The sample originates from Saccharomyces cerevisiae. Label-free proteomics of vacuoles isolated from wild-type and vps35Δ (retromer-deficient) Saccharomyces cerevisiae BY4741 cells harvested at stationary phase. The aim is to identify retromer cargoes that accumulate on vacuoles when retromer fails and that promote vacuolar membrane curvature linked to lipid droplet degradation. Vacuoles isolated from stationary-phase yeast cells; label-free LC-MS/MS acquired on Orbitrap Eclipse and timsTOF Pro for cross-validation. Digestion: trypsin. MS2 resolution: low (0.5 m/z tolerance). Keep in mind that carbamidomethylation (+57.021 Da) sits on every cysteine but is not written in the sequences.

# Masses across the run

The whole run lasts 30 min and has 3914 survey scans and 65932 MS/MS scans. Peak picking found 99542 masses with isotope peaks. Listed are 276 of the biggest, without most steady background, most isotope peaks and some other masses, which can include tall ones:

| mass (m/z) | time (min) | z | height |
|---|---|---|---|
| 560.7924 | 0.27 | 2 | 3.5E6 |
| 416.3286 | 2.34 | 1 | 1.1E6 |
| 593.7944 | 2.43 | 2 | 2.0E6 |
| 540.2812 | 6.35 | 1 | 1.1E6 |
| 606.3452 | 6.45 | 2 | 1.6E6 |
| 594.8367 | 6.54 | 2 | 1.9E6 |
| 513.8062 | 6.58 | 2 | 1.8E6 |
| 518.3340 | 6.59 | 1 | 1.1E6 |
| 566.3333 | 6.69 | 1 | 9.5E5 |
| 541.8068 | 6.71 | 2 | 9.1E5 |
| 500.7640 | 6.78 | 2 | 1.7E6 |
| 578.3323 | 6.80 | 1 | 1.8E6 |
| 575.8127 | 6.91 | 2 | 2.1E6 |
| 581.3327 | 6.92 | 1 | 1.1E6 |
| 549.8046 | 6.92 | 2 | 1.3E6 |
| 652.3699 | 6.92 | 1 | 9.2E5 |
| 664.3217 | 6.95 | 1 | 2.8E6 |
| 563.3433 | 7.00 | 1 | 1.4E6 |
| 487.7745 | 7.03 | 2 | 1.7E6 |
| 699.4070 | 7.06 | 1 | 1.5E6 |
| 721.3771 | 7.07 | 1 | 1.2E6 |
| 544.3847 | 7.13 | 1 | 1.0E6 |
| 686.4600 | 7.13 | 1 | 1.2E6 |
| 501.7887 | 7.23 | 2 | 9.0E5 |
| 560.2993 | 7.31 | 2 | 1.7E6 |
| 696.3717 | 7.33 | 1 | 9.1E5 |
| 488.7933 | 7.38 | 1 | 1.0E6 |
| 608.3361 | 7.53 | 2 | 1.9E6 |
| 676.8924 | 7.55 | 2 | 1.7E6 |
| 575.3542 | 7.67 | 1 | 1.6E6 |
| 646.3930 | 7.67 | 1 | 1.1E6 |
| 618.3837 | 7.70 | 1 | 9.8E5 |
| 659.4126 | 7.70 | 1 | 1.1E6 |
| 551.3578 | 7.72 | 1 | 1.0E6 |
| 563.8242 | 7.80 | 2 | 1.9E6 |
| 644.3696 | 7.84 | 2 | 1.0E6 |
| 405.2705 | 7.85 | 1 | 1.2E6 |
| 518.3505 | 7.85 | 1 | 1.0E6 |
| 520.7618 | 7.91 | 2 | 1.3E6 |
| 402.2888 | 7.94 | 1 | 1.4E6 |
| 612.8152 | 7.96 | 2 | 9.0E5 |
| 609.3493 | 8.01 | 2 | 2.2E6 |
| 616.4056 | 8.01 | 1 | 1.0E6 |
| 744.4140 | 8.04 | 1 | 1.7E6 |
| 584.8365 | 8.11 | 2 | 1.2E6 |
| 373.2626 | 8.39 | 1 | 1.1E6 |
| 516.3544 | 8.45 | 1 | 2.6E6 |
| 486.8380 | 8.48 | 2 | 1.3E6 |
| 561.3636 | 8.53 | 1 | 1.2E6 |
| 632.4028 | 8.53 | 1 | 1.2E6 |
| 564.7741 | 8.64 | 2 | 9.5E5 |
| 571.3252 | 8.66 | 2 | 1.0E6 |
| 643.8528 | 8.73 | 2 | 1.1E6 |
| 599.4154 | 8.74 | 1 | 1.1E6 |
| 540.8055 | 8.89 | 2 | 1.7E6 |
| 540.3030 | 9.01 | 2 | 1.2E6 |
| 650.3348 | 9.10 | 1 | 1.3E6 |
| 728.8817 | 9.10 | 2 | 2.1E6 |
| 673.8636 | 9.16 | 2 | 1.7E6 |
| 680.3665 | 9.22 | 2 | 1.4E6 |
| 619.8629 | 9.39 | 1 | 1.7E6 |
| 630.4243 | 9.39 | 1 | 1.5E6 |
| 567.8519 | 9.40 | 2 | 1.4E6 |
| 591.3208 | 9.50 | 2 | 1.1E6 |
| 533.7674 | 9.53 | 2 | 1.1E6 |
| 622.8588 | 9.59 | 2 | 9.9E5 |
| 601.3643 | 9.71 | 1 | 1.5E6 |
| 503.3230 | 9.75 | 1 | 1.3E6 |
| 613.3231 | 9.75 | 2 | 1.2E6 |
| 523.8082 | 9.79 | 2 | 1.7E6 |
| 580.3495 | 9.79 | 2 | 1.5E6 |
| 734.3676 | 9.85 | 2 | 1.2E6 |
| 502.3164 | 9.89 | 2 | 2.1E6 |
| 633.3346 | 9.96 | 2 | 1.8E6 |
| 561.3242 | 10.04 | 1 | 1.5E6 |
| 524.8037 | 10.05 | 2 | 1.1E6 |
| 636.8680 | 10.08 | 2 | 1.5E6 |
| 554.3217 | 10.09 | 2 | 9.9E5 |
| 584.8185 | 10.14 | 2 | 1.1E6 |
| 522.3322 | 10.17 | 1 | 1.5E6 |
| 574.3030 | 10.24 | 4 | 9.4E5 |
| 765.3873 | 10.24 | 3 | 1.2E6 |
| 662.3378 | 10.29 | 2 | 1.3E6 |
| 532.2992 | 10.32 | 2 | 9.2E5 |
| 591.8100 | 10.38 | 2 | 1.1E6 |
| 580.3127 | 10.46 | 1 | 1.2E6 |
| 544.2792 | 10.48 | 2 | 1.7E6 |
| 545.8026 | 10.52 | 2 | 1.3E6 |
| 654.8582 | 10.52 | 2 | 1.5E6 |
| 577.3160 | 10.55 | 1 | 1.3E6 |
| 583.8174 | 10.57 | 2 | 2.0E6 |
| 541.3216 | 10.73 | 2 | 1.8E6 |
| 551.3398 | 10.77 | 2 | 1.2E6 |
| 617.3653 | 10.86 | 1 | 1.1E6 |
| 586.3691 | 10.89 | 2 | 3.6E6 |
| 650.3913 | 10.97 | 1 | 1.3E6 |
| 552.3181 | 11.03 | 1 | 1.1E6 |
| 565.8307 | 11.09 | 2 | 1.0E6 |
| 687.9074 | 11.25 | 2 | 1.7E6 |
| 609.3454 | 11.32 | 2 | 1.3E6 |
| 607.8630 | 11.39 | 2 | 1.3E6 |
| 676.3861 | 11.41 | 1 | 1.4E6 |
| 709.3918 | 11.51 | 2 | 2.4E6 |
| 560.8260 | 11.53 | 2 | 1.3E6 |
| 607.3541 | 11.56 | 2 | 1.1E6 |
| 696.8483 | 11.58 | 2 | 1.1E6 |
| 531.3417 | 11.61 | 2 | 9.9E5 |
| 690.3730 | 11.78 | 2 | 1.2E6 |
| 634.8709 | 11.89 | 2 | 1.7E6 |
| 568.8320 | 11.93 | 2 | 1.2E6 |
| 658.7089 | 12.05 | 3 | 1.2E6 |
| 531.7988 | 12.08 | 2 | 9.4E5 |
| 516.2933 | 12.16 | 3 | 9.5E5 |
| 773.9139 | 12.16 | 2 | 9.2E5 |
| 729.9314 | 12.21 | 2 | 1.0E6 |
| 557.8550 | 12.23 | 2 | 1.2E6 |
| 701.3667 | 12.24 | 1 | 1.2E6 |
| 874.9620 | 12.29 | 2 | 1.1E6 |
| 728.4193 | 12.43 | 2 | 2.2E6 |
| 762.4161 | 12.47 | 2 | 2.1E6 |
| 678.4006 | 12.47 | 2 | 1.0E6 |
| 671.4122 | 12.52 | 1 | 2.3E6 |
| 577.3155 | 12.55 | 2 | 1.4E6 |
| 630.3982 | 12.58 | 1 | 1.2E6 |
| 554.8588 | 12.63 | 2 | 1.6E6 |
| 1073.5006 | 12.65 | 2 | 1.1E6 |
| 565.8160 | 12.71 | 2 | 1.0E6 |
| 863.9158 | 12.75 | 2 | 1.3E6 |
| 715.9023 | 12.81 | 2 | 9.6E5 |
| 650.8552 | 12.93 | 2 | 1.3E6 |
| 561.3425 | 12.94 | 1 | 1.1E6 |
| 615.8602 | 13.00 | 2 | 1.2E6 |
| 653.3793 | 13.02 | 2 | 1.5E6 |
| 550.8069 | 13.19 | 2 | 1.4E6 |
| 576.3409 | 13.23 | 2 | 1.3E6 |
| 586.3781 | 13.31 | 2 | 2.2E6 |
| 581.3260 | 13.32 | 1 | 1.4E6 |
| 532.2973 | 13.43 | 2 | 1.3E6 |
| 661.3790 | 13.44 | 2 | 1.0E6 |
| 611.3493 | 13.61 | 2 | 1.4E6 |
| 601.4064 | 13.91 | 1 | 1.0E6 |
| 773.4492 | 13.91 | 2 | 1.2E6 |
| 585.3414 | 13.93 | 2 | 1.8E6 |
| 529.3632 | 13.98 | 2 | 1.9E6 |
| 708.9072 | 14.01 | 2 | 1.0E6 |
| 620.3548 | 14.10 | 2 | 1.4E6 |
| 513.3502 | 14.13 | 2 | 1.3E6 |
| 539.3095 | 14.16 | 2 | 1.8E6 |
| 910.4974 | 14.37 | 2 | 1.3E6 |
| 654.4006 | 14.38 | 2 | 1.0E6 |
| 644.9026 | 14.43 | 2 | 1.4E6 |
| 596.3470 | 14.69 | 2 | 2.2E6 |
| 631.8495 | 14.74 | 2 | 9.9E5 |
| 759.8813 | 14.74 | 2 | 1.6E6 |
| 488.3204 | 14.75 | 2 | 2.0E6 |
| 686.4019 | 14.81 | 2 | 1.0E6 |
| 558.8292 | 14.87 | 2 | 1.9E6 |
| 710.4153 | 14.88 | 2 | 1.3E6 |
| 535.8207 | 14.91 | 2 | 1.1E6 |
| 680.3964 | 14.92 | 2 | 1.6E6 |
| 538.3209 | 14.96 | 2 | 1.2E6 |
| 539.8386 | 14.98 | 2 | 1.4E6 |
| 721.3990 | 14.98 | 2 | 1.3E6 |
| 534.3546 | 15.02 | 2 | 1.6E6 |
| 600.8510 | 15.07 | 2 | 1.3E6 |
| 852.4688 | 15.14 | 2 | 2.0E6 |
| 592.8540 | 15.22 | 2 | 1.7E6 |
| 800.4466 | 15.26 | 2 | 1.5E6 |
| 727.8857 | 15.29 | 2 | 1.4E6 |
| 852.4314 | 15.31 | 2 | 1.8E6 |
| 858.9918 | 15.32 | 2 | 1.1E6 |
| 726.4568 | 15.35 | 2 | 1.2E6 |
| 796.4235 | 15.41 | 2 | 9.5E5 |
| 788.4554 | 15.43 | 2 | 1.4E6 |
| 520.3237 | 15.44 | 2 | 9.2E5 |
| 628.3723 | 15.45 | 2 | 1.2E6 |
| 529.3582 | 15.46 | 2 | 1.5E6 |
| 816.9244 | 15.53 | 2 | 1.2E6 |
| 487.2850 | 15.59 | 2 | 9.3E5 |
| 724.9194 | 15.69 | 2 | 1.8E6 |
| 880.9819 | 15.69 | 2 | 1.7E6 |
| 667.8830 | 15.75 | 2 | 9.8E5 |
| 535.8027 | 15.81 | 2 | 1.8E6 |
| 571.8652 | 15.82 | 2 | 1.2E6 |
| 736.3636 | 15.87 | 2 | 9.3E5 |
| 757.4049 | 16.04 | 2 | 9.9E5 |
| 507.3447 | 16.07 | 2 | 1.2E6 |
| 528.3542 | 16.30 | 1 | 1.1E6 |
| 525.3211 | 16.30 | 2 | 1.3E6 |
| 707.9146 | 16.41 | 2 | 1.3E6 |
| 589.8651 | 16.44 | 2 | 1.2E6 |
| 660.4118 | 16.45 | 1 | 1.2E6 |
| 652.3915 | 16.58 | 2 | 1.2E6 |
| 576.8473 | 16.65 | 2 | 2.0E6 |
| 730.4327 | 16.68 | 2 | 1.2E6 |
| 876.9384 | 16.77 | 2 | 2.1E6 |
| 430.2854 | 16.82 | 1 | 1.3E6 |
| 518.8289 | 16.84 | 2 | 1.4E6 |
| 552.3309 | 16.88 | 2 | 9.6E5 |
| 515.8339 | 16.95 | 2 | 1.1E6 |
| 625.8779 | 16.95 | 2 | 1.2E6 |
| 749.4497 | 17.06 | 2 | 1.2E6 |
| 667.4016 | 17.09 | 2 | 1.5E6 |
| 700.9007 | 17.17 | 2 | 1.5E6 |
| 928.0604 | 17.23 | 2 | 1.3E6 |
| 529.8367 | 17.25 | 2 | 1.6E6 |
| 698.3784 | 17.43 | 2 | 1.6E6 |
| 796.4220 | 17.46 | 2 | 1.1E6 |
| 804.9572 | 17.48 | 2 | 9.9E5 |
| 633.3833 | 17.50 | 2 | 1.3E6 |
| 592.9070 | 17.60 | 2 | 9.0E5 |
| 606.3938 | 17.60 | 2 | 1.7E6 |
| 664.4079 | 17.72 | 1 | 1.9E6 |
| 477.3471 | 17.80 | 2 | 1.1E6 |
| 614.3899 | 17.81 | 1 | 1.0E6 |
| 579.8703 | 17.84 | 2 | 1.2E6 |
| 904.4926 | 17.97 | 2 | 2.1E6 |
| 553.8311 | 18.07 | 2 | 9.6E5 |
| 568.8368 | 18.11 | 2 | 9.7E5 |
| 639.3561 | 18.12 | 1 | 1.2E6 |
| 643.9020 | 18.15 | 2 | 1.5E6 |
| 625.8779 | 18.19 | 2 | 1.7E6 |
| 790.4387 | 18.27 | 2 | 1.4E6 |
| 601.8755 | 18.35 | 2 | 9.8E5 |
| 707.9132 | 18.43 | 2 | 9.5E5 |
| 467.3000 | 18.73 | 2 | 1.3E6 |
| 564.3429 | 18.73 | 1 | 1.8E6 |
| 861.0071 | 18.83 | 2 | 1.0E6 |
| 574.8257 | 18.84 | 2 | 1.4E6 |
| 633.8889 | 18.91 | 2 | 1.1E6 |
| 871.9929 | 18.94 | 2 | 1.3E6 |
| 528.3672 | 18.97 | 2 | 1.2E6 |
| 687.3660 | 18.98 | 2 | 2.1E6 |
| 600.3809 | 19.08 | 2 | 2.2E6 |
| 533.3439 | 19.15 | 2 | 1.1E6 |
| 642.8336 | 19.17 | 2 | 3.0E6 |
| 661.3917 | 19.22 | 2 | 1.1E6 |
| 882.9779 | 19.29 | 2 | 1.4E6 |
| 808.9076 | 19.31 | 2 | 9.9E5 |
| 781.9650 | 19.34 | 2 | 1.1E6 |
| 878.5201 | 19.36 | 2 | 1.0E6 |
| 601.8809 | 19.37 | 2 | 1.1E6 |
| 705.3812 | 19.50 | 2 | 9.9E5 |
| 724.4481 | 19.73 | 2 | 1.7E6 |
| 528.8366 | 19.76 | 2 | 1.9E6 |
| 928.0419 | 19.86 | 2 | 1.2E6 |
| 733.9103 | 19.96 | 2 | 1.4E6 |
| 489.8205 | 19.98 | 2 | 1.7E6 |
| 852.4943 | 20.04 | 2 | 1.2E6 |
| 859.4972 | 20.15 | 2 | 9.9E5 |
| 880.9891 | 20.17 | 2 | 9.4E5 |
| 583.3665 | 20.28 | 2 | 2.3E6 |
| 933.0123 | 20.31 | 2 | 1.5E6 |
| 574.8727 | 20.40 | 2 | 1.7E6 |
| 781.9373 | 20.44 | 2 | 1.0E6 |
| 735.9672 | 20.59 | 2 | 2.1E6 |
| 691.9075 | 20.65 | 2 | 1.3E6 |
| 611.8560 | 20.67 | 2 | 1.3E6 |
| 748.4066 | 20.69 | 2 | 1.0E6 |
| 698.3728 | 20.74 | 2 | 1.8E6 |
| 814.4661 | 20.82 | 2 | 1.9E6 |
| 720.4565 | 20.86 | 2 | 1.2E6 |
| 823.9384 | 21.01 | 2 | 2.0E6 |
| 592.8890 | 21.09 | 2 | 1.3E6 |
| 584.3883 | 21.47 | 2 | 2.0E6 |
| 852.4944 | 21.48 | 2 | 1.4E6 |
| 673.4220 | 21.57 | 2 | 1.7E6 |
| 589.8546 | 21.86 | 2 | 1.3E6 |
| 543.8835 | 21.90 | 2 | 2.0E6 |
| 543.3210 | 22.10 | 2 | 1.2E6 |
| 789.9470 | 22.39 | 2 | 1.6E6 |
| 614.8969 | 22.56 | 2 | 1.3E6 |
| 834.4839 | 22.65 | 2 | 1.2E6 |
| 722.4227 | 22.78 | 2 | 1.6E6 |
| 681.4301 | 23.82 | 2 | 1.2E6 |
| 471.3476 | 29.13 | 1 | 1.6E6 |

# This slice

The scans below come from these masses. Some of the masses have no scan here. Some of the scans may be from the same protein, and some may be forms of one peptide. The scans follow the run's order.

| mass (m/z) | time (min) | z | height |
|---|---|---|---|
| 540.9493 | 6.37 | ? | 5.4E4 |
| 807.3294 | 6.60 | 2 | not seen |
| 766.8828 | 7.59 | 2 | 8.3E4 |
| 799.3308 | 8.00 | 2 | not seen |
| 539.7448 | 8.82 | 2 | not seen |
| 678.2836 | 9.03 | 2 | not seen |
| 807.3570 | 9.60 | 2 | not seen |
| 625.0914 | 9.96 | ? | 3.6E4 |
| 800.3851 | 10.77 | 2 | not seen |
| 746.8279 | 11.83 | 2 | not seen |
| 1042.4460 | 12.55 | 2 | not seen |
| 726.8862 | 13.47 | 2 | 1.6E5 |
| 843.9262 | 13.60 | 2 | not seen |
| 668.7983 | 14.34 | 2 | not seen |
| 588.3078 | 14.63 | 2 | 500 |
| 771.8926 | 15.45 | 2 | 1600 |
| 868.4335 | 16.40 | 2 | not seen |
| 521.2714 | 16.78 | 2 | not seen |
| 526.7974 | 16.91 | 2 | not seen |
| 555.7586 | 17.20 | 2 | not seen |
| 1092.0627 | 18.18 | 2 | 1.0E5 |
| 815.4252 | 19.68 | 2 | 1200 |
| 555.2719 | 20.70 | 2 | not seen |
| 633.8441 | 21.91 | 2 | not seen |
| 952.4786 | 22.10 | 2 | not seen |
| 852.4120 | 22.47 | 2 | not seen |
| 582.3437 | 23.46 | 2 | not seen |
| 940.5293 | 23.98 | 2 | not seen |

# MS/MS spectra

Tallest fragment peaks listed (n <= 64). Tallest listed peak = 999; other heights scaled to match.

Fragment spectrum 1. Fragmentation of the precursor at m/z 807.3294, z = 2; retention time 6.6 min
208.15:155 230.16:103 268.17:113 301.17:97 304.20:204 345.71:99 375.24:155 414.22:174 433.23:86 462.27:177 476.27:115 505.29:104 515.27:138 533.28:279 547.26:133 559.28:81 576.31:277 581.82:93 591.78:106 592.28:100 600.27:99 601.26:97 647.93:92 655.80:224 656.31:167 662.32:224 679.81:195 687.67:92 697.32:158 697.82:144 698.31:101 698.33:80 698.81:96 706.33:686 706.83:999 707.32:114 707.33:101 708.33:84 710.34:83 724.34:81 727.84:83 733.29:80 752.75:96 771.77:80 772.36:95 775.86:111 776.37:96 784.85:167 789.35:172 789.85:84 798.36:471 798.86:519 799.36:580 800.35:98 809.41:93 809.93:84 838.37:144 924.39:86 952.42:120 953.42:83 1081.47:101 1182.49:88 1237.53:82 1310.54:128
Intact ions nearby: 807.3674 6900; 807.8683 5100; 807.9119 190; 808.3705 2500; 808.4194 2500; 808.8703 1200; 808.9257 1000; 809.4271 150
ID: AMTQTENDM[Oxidation]NSAER (99%)
Protein: Oligomycin resistance ATP-dependent permease YOR1 (YOR1, P53049)
Interpreted peaks:
304.20 y2 or b3
375.24 y3
414.22 b4-H2O
462.27 y4
505.29 a5
515.27 b5-H2O
533.28 b5
559.28 y5-NH3
576.31 y5
591.78 y10++
655.80 y11++
662.32 b6
706.33 y12++ or y6-NH3
771.77 y13++
776.37 b7
798.36 prec-H2O++
838.37 y7
952.42 y8
953.42 y8 13C
1081.47 y9
1182.49 y10
1310.54 y11 or b12

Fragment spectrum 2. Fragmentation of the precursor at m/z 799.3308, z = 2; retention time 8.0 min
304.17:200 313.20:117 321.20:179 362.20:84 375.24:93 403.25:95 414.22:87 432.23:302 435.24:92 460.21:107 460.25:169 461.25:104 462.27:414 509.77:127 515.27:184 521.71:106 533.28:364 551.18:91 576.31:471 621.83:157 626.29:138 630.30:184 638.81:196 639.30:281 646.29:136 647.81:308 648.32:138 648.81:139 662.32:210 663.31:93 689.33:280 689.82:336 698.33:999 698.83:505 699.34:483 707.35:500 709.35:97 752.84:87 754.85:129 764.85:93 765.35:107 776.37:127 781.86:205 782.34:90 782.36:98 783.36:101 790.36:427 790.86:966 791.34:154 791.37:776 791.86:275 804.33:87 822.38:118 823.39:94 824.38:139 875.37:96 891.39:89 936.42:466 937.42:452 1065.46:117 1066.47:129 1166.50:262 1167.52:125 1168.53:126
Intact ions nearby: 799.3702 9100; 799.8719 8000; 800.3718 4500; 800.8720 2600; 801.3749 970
Relative to scan 1, this peptide measures about 16.00 Da lighter. Shared peaks include that scan's b5, b6, b7, y3, y4 and y5. Shifted by that mass, divided by the ion's charge: that scan's y7 to 822.38, y8 to 936.42, y9 to 1065.46, y10 to 1166.50, y11++ to 647.81.
ID: AMTQTENDMNSAER (99%)
Protein: Oligomycin resistance ATP-dependent permease YOR1 (YOR1, P53049)
Interpreted peaks:
304.17 b3 or y2
375.24 y3
414.22 b4-H2O
432.23 b4
462.27 y4
515.27 b5-H2O
533.28 b5
576.31 y5
647.81 y11++
662.32 b6
663.31 b6 13C
689.33 y6-H2O or y12-H2O++
698.33 y12++
707.35 y6
776.37 b7
790.36 prec-H2O++
804.33 y7-H2O
822.38 y7
891.39 b8
936.42 y8
1065.46 y9
1166.50 y10
1167.52 y10 13C

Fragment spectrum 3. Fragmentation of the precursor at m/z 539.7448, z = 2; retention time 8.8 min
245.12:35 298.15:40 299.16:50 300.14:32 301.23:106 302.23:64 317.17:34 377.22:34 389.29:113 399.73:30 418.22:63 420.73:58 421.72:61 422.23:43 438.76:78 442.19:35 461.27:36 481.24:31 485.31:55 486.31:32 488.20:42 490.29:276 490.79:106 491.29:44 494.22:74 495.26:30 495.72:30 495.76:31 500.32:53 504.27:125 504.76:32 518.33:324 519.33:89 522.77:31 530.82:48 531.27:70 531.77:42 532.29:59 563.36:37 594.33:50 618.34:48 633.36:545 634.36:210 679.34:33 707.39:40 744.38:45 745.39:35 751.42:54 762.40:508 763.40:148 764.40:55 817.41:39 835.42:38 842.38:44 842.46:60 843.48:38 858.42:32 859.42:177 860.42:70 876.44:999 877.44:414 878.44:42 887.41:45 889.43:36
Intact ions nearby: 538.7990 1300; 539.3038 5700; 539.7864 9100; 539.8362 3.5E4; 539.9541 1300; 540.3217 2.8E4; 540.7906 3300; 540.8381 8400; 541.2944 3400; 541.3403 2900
ID: AMNEDETLR (99%)
Protein: Origin recognition complex subunit 1 (ORC1, P54784)
Interpreted peaks:
299.16 b3-H2O
317.17 b3
389.29 y3
418.22 a4
500.32 y4-H2O
504.27 y8++
518.33 y4
519.33 y4 13C
633.36 y5
634.36 y5 13C
744.38 y6-H2O
762.40 y6
763.40 y6 13C
858.42 y7-H2O
859.42 y7-NH3
860.42 y7-NH3 13C
876.44 y7
877.44 y7 13C
887.41 b8-NH3

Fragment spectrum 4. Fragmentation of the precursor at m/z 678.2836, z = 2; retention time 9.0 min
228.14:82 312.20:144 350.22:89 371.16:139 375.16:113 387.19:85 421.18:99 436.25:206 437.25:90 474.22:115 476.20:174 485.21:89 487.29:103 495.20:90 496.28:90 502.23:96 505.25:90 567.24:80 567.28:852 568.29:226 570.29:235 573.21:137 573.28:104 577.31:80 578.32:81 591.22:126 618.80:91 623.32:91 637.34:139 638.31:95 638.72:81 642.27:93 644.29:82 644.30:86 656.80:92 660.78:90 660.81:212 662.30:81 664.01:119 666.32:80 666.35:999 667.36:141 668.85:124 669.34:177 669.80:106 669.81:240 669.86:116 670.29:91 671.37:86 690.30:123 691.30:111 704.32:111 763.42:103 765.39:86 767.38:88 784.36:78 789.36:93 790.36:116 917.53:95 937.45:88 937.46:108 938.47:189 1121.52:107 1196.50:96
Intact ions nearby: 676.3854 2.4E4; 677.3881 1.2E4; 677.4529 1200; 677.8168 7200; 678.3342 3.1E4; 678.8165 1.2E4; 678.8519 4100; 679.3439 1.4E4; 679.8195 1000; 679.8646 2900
ID: TDSDGDVVMSDSK (99%)
Protein: SAGA complex/NuA4 acetyltransferase complex subunit TRA1 (TRA1, P38811)
Interpreted peaks:
436.25 y4
476.20 b5
567.28 y5
568.29 y5 13C
570.29 y11++
573.21 b6-H2O
591.22 b6
662.30 a7
666.35 y6
667.36 y6 13C
669.34 prec-H2O++
690.30 b7
765.39 y7
789.36 b8
937.46 y9
1121.52 y11-H2O

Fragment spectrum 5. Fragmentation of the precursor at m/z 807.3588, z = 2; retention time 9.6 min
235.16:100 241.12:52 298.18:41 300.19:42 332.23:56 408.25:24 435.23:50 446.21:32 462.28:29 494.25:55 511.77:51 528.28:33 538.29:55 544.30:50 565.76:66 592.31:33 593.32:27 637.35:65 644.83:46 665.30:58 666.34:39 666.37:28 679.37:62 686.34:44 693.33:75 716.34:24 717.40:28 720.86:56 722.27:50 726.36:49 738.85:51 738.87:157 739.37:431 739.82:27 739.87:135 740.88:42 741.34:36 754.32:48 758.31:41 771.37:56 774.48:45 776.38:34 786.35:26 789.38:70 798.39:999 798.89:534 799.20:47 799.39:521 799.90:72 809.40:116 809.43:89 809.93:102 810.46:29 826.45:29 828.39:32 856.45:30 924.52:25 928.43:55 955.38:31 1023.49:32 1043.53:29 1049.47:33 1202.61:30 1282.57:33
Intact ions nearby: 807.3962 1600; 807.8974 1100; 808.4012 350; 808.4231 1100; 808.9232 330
ID: HPEATEEEVMENAK (99%)
Protein: Oligomycin resistance ATP-dependent permease YOR1 (YOR1, P53049)
Interpreted peaks:
235.16 b2
332.23 y3
435.23 b4
592.31 y5
637.35 a6
665.30 b6
738.87 y13++
776.38 b7-H2O
798.39 prec-H2O++
1282.57 b11

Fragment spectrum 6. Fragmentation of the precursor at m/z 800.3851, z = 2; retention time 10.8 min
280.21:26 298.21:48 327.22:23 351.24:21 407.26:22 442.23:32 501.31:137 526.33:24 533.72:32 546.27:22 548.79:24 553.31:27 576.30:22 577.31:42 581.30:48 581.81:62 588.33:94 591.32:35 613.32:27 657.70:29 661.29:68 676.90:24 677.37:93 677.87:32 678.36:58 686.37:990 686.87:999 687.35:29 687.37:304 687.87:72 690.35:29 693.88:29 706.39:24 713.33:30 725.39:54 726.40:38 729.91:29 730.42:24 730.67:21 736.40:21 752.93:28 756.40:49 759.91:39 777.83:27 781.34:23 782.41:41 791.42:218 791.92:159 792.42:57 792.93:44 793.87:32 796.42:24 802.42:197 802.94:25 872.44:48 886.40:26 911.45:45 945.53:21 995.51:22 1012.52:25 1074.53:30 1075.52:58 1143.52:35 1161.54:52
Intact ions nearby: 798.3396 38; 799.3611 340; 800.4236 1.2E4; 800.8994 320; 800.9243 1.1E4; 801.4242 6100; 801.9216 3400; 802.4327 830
ID: EVPISYDAHSPEQK (99%)
Protein: SAGA complex/NuA4 acetyltransferase complex subunit TRA1 (TRA1, P38811)
Interpreted peaks:
298.21 a3
501.31 y4
526.33 b5
581.30 y10++
588.33 y5
661.29 a6
677.37 y12-H2O++
686.37 y12++
725.39 y6
791.42 prec-H2O++
796.42 y7
911.45 y8
1012.52 b9
1074.53 y9
1143.52 y10-H2O
1161.54 y10

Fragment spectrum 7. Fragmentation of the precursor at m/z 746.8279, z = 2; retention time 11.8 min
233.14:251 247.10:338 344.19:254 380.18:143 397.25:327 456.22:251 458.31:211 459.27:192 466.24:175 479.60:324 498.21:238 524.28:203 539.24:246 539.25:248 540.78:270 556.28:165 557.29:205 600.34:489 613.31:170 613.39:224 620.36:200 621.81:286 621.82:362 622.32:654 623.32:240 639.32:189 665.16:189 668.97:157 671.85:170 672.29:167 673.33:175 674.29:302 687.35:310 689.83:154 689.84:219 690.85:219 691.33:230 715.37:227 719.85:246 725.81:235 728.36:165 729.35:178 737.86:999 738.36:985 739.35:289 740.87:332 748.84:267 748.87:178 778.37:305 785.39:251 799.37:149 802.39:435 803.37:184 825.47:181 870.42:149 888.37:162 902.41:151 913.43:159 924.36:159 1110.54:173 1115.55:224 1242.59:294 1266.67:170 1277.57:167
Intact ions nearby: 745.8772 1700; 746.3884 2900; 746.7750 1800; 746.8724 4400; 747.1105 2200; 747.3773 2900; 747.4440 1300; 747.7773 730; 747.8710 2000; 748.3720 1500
ID: KEDINDSPDVEMT (99%)
Protein: SAGA complex/NuA4 acetyltransferase complex subunit TRA1 (TRA1, P38811)
Interpreted peaks:
233.14 y2-H2O
380.18 y3
458.31 a4
600.34 b5
621.82 b11++
673.33 y6-H2O
687.35 b12++ or a6
691.33 y6
715.37 b6
737.86 prec-H2O++
778.37 y7
785.39 b7-NH3
802.39 b7
803.37 b7 13C
1242.59 b11

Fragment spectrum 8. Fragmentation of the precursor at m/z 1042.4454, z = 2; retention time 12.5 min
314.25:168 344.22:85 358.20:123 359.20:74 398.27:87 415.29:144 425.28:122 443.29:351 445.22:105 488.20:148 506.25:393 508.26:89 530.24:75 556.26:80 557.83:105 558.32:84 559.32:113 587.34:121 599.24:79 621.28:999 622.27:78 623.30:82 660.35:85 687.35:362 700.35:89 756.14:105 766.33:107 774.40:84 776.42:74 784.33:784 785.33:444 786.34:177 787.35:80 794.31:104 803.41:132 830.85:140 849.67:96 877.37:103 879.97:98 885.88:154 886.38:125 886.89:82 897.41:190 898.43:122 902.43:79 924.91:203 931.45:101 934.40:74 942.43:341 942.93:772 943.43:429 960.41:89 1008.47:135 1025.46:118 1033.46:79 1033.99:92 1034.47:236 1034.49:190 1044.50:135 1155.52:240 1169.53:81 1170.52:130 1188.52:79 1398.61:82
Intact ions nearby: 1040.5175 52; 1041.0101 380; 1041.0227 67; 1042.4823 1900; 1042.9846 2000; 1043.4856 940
ID: TVIEDENEEQIYDDEDK (99%)
Protein: Origin recognition complex subunit 1 (ORC1, P54784)
Interpreted peaks:
314.25 b3
415.29 a4
425.28 b4-H2O
443.29 b4
488.20 y4-H2O
506.25 y4
530.24 a5
558.32 b5
621.28 y5
622.27 y5 13C
687.35 b6
766.33 y6-H2O
784.33 y6
785.33 y6 13C
885.88 y14++
897.41 y7
898.43 y7 13C
902.43 a8
942.43 y15++
1008.47 y8-NH3
1025.46 y8
1033.46 prec-H2O++
1169.53 b10-H2O
1170.52 b10-NH3

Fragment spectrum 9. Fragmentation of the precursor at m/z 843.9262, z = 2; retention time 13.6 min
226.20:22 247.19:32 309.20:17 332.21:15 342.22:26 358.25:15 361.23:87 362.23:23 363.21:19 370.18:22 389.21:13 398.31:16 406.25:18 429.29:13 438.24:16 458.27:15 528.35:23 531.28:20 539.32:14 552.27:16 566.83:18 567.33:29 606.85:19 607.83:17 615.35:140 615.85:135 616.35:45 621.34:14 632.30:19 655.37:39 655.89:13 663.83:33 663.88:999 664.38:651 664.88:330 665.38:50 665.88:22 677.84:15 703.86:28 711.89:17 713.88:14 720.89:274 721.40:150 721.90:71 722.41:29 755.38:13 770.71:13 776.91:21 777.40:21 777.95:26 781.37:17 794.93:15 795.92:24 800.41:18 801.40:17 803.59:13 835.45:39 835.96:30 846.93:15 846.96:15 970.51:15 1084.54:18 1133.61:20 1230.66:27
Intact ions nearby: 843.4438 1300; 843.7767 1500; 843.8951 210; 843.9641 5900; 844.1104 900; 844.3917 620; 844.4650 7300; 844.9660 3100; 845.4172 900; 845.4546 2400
ID: VFNPPPNEYTVANPK (90%)
Protein: SAGA complex/NuA4 acetyltransferase complex subunit TRA1 (TRA1, P38811)
Interpreted peaks:
226.20 y2-H2O
247.19 b2
361.23 b3
362.23 b3 13C
528.35 y5
615.35 y11++
663.88 y12++
720.89 y13++
1230.66 a11

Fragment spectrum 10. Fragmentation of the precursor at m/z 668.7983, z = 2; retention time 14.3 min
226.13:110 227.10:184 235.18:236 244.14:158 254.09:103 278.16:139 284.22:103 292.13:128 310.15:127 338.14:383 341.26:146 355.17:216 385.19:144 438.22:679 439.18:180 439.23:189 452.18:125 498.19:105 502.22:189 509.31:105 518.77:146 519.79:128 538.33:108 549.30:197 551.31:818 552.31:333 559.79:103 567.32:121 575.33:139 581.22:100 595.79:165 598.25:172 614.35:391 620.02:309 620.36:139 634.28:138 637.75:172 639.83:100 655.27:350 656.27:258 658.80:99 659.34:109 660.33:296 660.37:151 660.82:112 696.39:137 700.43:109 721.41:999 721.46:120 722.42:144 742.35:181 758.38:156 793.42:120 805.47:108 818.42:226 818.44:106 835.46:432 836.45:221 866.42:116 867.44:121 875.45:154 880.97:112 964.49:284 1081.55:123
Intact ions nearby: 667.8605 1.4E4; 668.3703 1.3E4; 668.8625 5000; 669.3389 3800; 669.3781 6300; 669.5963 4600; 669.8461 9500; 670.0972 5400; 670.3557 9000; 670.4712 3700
ID: ENEENGILCMK (99%)
Protein: SAGA complex/NuA4 acetyltransferase complex subunit TRA1 (TRA1, P38811)
Interpreted peaks:
226.13 b2-H2O
227.10 b2-NH3
244.14 b2
278.16 y2
355.17 b3-H2O
438.22 y3
439.18 y3 13C
502.22 b4
551.31 y4
552.31 y4 13C
598.25 b5-H2O
655.27 b6-H2O
721.41 y6
758.38 a7
818.42 y7-NH3
835.46 y7
836.45 y7 13C
964.49 y8

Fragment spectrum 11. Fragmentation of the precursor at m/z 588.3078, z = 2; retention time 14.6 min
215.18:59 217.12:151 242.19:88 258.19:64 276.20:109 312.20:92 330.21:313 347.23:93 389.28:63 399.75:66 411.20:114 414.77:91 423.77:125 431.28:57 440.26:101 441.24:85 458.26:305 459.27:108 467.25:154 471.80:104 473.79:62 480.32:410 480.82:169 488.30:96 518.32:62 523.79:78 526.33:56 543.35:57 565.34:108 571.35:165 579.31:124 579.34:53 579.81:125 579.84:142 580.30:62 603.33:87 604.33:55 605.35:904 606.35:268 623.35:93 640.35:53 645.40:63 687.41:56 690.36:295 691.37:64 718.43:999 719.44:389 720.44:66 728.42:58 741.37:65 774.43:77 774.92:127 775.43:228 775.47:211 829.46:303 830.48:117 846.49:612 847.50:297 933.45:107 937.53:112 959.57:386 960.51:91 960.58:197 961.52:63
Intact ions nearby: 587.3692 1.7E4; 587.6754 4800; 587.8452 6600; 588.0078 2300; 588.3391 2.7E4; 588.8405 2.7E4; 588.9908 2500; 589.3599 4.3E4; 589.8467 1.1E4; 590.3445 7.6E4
ID: SELQLSEIEK (99%)
Protein: SAGA complex/NuA4 acetyltransferase complex subunit TRA1 (TRA1, P38811)
Interpreted peaks:
217.12 b2
258.19 y2-H2O
276.20 y2
312.20 b3-H2O
330.21 b3
389.28 y3
423.77 y7++
440.26 b4-H2O
458.26 b4
459.27 b4 13C
480.32 y8++
518.32 y4
543.35 a5
571.35 b5
579.31 prec-H2O++
605.35 y5
606.35 y5 13C
640.35 b6-H2O
718.43 y6
719.44 y6 13C
829.46 y7-NH3
830.48 y7-NH3 13C
846.49 y7
847.50 y7 13C
959.57 y8
960.51 y8 13C

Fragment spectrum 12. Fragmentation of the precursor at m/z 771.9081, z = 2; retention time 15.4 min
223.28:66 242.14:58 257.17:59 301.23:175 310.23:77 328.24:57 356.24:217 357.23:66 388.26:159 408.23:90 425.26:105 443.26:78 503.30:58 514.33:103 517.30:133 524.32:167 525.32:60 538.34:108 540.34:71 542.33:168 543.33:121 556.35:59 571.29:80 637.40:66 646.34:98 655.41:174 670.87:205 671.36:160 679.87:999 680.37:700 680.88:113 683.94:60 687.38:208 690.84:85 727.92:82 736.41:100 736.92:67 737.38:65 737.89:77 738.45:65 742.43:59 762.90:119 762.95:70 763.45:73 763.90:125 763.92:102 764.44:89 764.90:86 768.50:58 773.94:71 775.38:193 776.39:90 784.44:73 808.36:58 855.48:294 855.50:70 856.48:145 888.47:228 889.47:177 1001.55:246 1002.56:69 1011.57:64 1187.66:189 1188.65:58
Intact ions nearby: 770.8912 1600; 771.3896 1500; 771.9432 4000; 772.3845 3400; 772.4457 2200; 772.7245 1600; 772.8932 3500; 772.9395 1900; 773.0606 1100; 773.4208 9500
ID: AQGVSVIIEEESPGK (90%)
Protein: SAGA complex/NuA4 acetyltransferase complex subunit TRA1 (TRA1, P38811)
Interpreted peaks:
257.17 b3
301.23 y3
328.24 a4
356.24 b4
357.23 b4 13C
388.26 y4
425.26 b5-H2O
443.26 b5
514.33 a6
517.30 y5
524.32 b6-H2O
542.33 b6
637.40 b7-H2O
646.34 y6
655.41 b7
736.41 y14++
762.90 prec-H2O++
768.50 b8
775.38 y7
776.39 y7 13C
888.47 y8
1001.55 y9
1002.56 y9 13C
1187.66 y11
1188.65 y11 13C

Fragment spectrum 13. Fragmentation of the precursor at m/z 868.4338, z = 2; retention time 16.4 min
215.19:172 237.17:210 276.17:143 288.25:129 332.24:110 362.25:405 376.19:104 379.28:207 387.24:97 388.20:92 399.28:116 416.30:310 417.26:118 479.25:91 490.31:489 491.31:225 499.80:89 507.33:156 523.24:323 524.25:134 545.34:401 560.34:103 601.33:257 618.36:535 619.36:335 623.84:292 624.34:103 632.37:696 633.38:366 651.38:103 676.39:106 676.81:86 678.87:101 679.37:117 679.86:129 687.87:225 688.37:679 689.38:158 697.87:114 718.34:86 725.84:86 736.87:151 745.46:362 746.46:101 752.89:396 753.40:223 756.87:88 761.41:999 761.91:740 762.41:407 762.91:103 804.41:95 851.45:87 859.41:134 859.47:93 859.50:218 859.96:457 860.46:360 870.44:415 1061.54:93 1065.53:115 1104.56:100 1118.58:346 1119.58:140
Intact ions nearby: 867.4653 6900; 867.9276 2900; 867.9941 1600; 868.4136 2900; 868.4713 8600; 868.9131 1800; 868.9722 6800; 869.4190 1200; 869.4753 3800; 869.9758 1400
ID: TLFQQGSDNISEQLR (99%)
Protein: Origin recognition complex subunit 1 (ORC1, P54784)
Interpreted peaks:
215.19 b2
288.25 y2
362.25 b3
399.28 y3-NH3
416.30 y3
417.26 y3 13C
490.31 b4
545.34 y4
601.33 b5-NH3
618.36 b5
623.84 y11++
632.37 y5
633.38 y5 13C
687.87 y12++
745.46 y6
746.46 y6 13C
761.41 y13++
1061.54 y9
1104.56 b10
1118.58 y10
1119.58 y10 13C

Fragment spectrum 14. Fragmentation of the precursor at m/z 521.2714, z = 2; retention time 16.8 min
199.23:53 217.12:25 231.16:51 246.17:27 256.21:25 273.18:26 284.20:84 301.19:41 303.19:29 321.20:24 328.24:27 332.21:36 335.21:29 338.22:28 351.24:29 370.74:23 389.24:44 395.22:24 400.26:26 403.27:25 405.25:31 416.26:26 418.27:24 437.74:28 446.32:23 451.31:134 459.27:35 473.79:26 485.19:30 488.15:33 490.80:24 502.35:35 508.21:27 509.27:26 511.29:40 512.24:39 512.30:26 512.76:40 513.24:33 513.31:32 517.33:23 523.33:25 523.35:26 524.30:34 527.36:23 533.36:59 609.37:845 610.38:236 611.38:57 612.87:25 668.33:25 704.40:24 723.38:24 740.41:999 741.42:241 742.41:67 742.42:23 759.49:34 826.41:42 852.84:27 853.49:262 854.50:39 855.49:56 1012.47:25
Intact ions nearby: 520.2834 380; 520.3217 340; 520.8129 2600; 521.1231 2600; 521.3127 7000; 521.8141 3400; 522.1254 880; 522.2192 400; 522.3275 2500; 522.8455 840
ID: STIMSALYR (99%)
Protein: Oligomycin resistance ATP-dependent permease YOR1 (YOR1, P53049)
Interpreted peaks:
284.20 b3-H2O
321.20 y2-NH3
338.22 y2
451.31 y3
502.35 b5-H2O
609.37 y5
610.38 y5 13C
704.40 b7
723.38 y6-NH3
740.41 y6
741.42 y6 13C
853.49 y7
854.50 y7 13C

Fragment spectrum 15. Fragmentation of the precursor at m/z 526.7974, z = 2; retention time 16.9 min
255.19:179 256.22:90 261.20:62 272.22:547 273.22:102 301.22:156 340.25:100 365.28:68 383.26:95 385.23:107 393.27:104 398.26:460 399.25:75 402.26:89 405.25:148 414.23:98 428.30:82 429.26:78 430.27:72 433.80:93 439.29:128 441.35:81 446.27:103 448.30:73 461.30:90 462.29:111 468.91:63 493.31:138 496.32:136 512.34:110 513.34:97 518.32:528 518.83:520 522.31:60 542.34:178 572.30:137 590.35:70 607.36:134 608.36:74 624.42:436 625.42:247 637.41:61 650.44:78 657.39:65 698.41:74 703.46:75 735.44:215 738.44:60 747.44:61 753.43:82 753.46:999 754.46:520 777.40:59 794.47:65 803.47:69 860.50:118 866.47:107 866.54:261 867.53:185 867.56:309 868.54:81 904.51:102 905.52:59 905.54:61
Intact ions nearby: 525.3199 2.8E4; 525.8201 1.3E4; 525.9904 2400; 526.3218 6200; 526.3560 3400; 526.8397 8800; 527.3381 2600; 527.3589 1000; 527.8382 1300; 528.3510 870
ID: WLELLHNK (99%)
Protein: SAGA complex/NuA4 acetyltransferase complex subunit TRA1 (TRA1, P38811)
Interpreted peaks:
261.20 y2
272.22 a2
398.26 y3
399.25 y3 13C
429.26 b3
433.80 y7++
542.34 b4
607.36 y5-NH3
624.42 y5
637.41 b5-H2O
735.44 y6-H2O
753.46 y6
754.46 y6 13C
866.54 y7
867.53 y7 13C

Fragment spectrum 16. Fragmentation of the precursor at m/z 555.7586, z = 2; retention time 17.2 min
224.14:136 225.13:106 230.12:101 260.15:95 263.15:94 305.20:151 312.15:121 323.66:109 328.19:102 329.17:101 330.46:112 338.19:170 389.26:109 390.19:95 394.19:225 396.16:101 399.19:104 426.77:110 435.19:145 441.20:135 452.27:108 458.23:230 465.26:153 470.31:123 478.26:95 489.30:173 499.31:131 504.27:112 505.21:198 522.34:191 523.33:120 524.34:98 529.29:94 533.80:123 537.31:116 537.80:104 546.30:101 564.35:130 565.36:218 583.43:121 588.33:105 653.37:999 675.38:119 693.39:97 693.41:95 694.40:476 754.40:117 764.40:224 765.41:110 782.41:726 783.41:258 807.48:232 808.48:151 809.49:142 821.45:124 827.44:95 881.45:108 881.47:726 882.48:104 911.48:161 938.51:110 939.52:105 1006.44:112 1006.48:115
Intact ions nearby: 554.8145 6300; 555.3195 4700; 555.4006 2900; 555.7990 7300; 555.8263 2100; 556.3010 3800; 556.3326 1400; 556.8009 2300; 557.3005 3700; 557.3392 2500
ID: NDVEMFDIK (99%)
Protein: SAGA complex/NuA4 acetyltransferase complex subunit TRA1 (TRA1, P38811)
Interpreted peaks:
230.12 b2
260.15 y2
312.15 b3-NH3
329.17 b3
441.20 b4-NH3 or y7++
458.23 b4
504.27 y4-H2O
522.34 y4
653.37 y5
764.40 y6-H2O
782.41 y6
783.41 y6 13C
881.47 y7
882.48 y7 13C

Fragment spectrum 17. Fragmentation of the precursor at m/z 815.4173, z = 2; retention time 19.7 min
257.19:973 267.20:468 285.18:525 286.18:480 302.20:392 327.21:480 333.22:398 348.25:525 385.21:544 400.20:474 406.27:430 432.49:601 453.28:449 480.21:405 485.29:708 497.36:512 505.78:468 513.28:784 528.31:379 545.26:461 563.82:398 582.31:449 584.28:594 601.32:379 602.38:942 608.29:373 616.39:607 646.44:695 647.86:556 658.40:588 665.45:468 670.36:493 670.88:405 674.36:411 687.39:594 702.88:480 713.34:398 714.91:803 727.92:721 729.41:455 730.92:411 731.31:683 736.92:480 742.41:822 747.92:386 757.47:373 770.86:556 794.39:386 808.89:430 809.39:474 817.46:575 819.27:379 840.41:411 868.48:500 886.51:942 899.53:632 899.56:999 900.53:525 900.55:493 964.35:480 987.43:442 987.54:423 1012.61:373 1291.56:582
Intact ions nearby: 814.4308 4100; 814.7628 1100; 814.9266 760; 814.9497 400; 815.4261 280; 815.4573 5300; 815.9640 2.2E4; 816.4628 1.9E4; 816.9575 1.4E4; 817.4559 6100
ID: HFDISMPSLPVSATK (99%)
Protein: SAGA complex/NuA4 acetyltransferase complex subunit TRA1 (TRA1, P38811)
Interpreted peaks:
257.19 a2
267.20 b2-H2O
285.18 b2
400.20 b3
406.27 y4
513.28 b4
582.31 b5-H2O
602.38 y6
713.34 b6-H2O
731.31 b6
899.56 y9
900.53 y9 13C

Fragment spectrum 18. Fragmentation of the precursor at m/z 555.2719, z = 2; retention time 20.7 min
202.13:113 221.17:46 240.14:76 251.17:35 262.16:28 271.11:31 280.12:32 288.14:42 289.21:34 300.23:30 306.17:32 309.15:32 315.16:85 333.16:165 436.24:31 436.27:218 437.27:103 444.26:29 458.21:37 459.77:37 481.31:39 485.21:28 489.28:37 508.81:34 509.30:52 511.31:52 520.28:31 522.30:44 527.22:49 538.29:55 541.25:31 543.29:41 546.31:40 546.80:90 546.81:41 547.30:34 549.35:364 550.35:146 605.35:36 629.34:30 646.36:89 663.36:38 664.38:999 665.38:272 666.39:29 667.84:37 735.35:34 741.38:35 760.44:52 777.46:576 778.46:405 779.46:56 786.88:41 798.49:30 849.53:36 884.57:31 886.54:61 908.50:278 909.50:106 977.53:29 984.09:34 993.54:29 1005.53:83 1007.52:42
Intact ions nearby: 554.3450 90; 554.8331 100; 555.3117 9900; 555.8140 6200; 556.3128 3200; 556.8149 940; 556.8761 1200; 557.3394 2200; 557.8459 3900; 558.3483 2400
ID: NSMLDIFNR (99%)
Protein: SAGA complex/NuA4 acetyltransferase complex subunit TRA1 (TRA1, P38811)
Interpreted peaks:
202.13 b2
289.21 y2
315.16 b3-H2O
333.16 b3
436.27 y3
543.29 b5-H2O
546.31 prec-H2O++
549.35 y4
550.35 y4 13C
646.36 y5-H2O or a6
664.38 y5
665.38 y5 13C
760.44 y6-NH3
777.46 y6
908.50 y7
909.50 y7 13C
977.53 y8-H2O

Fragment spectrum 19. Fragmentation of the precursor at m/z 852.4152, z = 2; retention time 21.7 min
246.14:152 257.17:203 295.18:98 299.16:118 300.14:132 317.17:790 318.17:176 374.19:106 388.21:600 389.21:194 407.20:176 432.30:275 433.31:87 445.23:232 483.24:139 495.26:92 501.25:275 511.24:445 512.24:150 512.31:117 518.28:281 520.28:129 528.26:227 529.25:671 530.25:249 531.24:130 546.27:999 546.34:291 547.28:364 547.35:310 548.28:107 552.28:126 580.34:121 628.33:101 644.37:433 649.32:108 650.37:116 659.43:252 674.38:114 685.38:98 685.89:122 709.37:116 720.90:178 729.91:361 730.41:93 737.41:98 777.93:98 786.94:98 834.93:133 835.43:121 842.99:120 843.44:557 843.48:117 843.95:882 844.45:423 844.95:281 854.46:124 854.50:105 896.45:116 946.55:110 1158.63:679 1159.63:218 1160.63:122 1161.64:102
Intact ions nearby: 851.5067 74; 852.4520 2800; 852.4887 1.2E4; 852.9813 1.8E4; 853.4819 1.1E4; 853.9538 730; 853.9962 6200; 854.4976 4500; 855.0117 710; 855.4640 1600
ID: MNAAGTPDTWINWVK (99%)
Protein: SAGA complex/NuA4 acetyltransferase complex subunit TRA1 (TRA1, P38811)
Interpreted peaks:
246.14 b2 or y2
299.16 b3-H2O
300.14 b3-NH3
317.17 b3
388.21 b4
389.21 b4 13C
432.30 y3
433.31 y3 13C
445.23 b5
518.28 a6
528.26 b6-H2O
529.25 b6-NH3
530.25 b6-NH3 13C
546.27 b6 or y4
659.43 y5
729.91 y13++
786.94 y14++
843.44 prec-H2O++
946.55 y7
1158.63 y9
1159.63 y9 13C

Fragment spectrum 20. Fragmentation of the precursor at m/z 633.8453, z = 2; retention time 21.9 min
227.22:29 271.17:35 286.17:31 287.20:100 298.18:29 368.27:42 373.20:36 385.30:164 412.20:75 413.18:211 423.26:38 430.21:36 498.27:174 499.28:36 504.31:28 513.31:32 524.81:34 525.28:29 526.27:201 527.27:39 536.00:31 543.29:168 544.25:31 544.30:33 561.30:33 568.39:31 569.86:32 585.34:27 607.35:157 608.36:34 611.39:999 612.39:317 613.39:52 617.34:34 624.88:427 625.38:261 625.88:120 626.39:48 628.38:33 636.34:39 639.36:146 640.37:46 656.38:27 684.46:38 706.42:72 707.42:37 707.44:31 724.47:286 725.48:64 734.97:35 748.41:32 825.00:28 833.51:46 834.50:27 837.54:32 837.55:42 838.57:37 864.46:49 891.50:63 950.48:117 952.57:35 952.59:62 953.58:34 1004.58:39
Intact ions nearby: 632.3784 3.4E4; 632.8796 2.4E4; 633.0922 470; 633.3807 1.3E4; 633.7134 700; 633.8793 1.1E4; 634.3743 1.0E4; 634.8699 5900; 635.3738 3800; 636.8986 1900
ID: QWDLLPEPIR (99%)
Protein: SWI/SNF chromatin-remodeling complex subunit SWI1 (SWI1, P09547)
Interpreted peaks:
271.17 y2-NH3
287.20 a2
298.18 b2-NH3
368.27 y3-NH3
385.30 y3
412.20 b3-H2O
413.18 b3-NH3
430.21 b3
525.28 b4-H2O
526.27 b4-NH3
527.27 b4-NH3 13C
543.29 b4
544.25 b4 13C
569.86 y9++
611.39 y5
612.39 y5 13C
624.88 prec-H2O++
628.38 a5
639.36 b5-NH3
640.37 b5-NH3 13C
656.38 b5
706.42 y6-H2O
724.47 y6
837.55 y7
864.46 b7-H2O
952.59 y8
953.58 y8 13C

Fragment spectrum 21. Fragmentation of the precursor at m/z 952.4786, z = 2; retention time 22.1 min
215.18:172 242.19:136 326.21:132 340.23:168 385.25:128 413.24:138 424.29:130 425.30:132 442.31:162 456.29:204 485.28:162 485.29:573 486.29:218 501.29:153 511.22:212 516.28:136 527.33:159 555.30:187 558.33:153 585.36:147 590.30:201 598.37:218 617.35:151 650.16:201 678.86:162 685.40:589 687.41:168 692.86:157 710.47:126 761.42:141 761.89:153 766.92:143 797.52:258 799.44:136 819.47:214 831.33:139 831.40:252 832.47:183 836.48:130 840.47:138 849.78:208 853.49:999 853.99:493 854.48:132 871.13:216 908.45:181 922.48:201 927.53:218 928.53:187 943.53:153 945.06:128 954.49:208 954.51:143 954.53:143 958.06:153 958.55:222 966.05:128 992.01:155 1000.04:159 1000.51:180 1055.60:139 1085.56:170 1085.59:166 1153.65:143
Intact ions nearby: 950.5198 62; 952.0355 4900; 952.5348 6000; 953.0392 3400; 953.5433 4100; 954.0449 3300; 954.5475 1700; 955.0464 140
ID: LQISDYQQLESIYFR as its M+1 isotope (60%); or LQISDYQ[Deamidated]QLESIYFR (25%)
Either deamidation, or the instrument picked a heavier isotope.
Protein: SWI/SNF chromatin-remodeling complex subunit SWI1 (SWI1, P09547)
Interpreted peaks under the best match:
242.19 b2
424.29 b4-H2O
425.30 b4-NH3
442.31 b4
485.29 y3
486.29 y3 13C
598.37 y4
685.40 y5
831.33 b7-NH3 or y13++
927.53 y7
958.55 b8-H2O
1055.60 y8

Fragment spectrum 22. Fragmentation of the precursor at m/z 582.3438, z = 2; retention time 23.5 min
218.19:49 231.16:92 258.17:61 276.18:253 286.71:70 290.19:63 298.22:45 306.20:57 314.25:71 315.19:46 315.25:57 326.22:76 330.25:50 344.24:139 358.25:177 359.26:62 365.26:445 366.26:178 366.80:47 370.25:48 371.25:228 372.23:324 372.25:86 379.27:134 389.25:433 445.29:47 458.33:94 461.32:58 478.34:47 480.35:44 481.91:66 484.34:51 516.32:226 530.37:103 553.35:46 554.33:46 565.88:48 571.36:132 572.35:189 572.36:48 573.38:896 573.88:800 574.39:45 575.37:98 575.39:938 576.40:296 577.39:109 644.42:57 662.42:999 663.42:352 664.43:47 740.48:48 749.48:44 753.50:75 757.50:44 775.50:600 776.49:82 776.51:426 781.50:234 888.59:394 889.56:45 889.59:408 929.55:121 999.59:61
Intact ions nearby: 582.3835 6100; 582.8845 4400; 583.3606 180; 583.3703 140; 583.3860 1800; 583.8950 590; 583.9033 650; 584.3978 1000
ID: QFLLSPIFAK (99%)
Protein: SAGA complex/NuA4 acetyltransferase complex subunit TRA1 (TRA1, P38811)
Interpreted peaks:
218.19 y2
258.17 b2-H2O
276.18 b2
365.26 y3
371.25 b3-H2O
372.23 b3-NH3
379.27 y7-H2O++
389.25 b3
461.32 y4-NH3
478.34 y4
484.34 b4-H2O
571.36 b5-H2O
572.35 b5-NH3
573.38 prec-H2O++
575.39 y5
576.40 y5 13C
644.42 y6-H2O
662.42 y6
663.42 y6 13C
757.50 y7-H2O
775.50 y7
776.49 y7 13C
781.50 b7-H2O
888.59 y8
889.56 y8 13C
929.55 b8-NH3
999.59 b9-H2O

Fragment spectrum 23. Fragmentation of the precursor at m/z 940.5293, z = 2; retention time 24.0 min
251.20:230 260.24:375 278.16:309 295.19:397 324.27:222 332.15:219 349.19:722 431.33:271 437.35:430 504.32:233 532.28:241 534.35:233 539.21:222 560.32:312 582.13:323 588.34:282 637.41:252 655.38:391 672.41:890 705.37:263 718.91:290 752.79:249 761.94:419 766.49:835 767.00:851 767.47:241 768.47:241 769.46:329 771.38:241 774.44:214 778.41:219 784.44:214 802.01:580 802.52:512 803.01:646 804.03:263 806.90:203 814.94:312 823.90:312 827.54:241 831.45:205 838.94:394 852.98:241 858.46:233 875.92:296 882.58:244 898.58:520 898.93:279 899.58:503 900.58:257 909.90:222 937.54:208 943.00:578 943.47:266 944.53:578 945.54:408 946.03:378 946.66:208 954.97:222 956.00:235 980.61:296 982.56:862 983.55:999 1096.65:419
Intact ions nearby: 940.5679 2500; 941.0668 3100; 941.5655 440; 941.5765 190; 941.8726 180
ID: NYAPILLLPTPTNDPIK (90%)
Protein: SAGA complex/NuA4 acetyltransferase complex subunit TRA1 (TRA1, P38811)
Interpreted peaks:
260.24 y2
278.16 b2
332.15 b3-NH3
349.19 b3
655.38 b6-NH3
672.41 b6
766.49 y14++ or y7-H2O
768.47 b7-NH3
784.44 y7
802.01 y15++
898.58 b8
982.56 y9
1096.65 b10

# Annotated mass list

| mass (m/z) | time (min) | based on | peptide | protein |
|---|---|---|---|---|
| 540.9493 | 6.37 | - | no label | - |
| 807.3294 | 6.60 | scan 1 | AMTQTENDM[Oxidation]NSAER | YOR1 |
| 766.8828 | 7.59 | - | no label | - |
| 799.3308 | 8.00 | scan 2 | AMTQTENDMNSAER | YOR1 |
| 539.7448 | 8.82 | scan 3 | AMNEDETLR | ORC1 |
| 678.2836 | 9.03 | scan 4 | TDSDGDVVMSDSK | TRA1 |
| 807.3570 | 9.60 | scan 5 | HPEATEEEVMENAK | YOR1 |
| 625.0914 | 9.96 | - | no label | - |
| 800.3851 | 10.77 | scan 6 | EVPISYDAHSPEQK | TRA1 |
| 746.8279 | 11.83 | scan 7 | KEDINDSPDVEMT | TRA1 |
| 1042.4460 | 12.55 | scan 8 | TVIEDENEEQIYDDEDK | ORC1 |
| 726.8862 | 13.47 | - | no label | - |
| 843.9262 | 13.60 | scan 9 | VFNPPPNEYTVANPK | TRA1 |
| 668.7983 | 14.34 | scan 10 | ENEENGILCMK | TRA1 |
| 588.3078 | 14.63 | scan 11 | SELQLSEIEK | TRA1 |
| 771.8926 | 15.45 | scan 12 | AQGVSVIIEEESPGK | TRA1 |
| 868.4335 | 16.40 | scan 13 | TLFQQGSDNISEQLR | ORC1 |
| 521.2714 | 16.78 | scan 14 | STIMSALYR | YOR1 |
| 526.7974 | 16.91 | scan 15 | WLELLHNK | TRA1 |
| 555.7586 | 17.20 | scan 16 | NDVEMFDIK | TRA1 |
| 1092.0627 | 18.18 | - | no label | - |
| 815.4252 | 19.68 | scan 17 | HFDISMPSLPVSATK | TRA1 |
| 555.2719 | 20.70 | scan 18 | NSMLDIFNR | TRA1 |
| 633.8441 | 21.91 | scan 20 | QWDLLPEPIR | SWI1 |
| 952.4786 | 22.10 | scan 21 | LQISDYQQLESIYFR as its M+1 isotope (uncertain) | SWI1 |
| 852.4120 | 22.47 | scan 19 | MNAAGTPDTWINWVK | TRA1 |
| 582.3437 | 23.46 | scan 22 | QFLLSPIFAK | TRA1 |
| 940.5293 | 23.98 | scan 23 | NYAPILLLPTPTNDPIK | TRA1 |

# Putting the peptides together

- Scans 1, 2, 5 and 14: 3 peptides of Oligomycin resistance ATP-dependent permease YOR1 (YOR1, P53049). These scans cover residues 176-189, 1169-1182 and 1254-1262 of its 1477 residues.
- Scans 3, 8 and 13: 3 peptides of Origin recognition complex subunit 1 (ORC1, P54784). These scans cover residues 733-749, 848-862 and 904-912 of its 914 residues.
- Scans 4, 6, 7, 9, 10, 11, 12, 15, 16, 17, 18, 19, 22 and 23: 14 peptides of SAGA complex/NuA4 acetyltransferase complex subunit TRA1 (TRA1, P38811). These scans cover residues 61-74, 77-85, 110-120, 404-413, 536-548, 556-581, 603-617, 663-677, 1331-1340, 1833-1840, 1957-1971, 2053-2065 and 2219-2233 of its 3744 residues.
- Scans 20 and 21: 2 peptides of SWI/SNF chromatin-remodeling complex subunit SWI1 (SWI1, P09547). These scans cover residues 469-483 and 860-869 of its 1314 residues.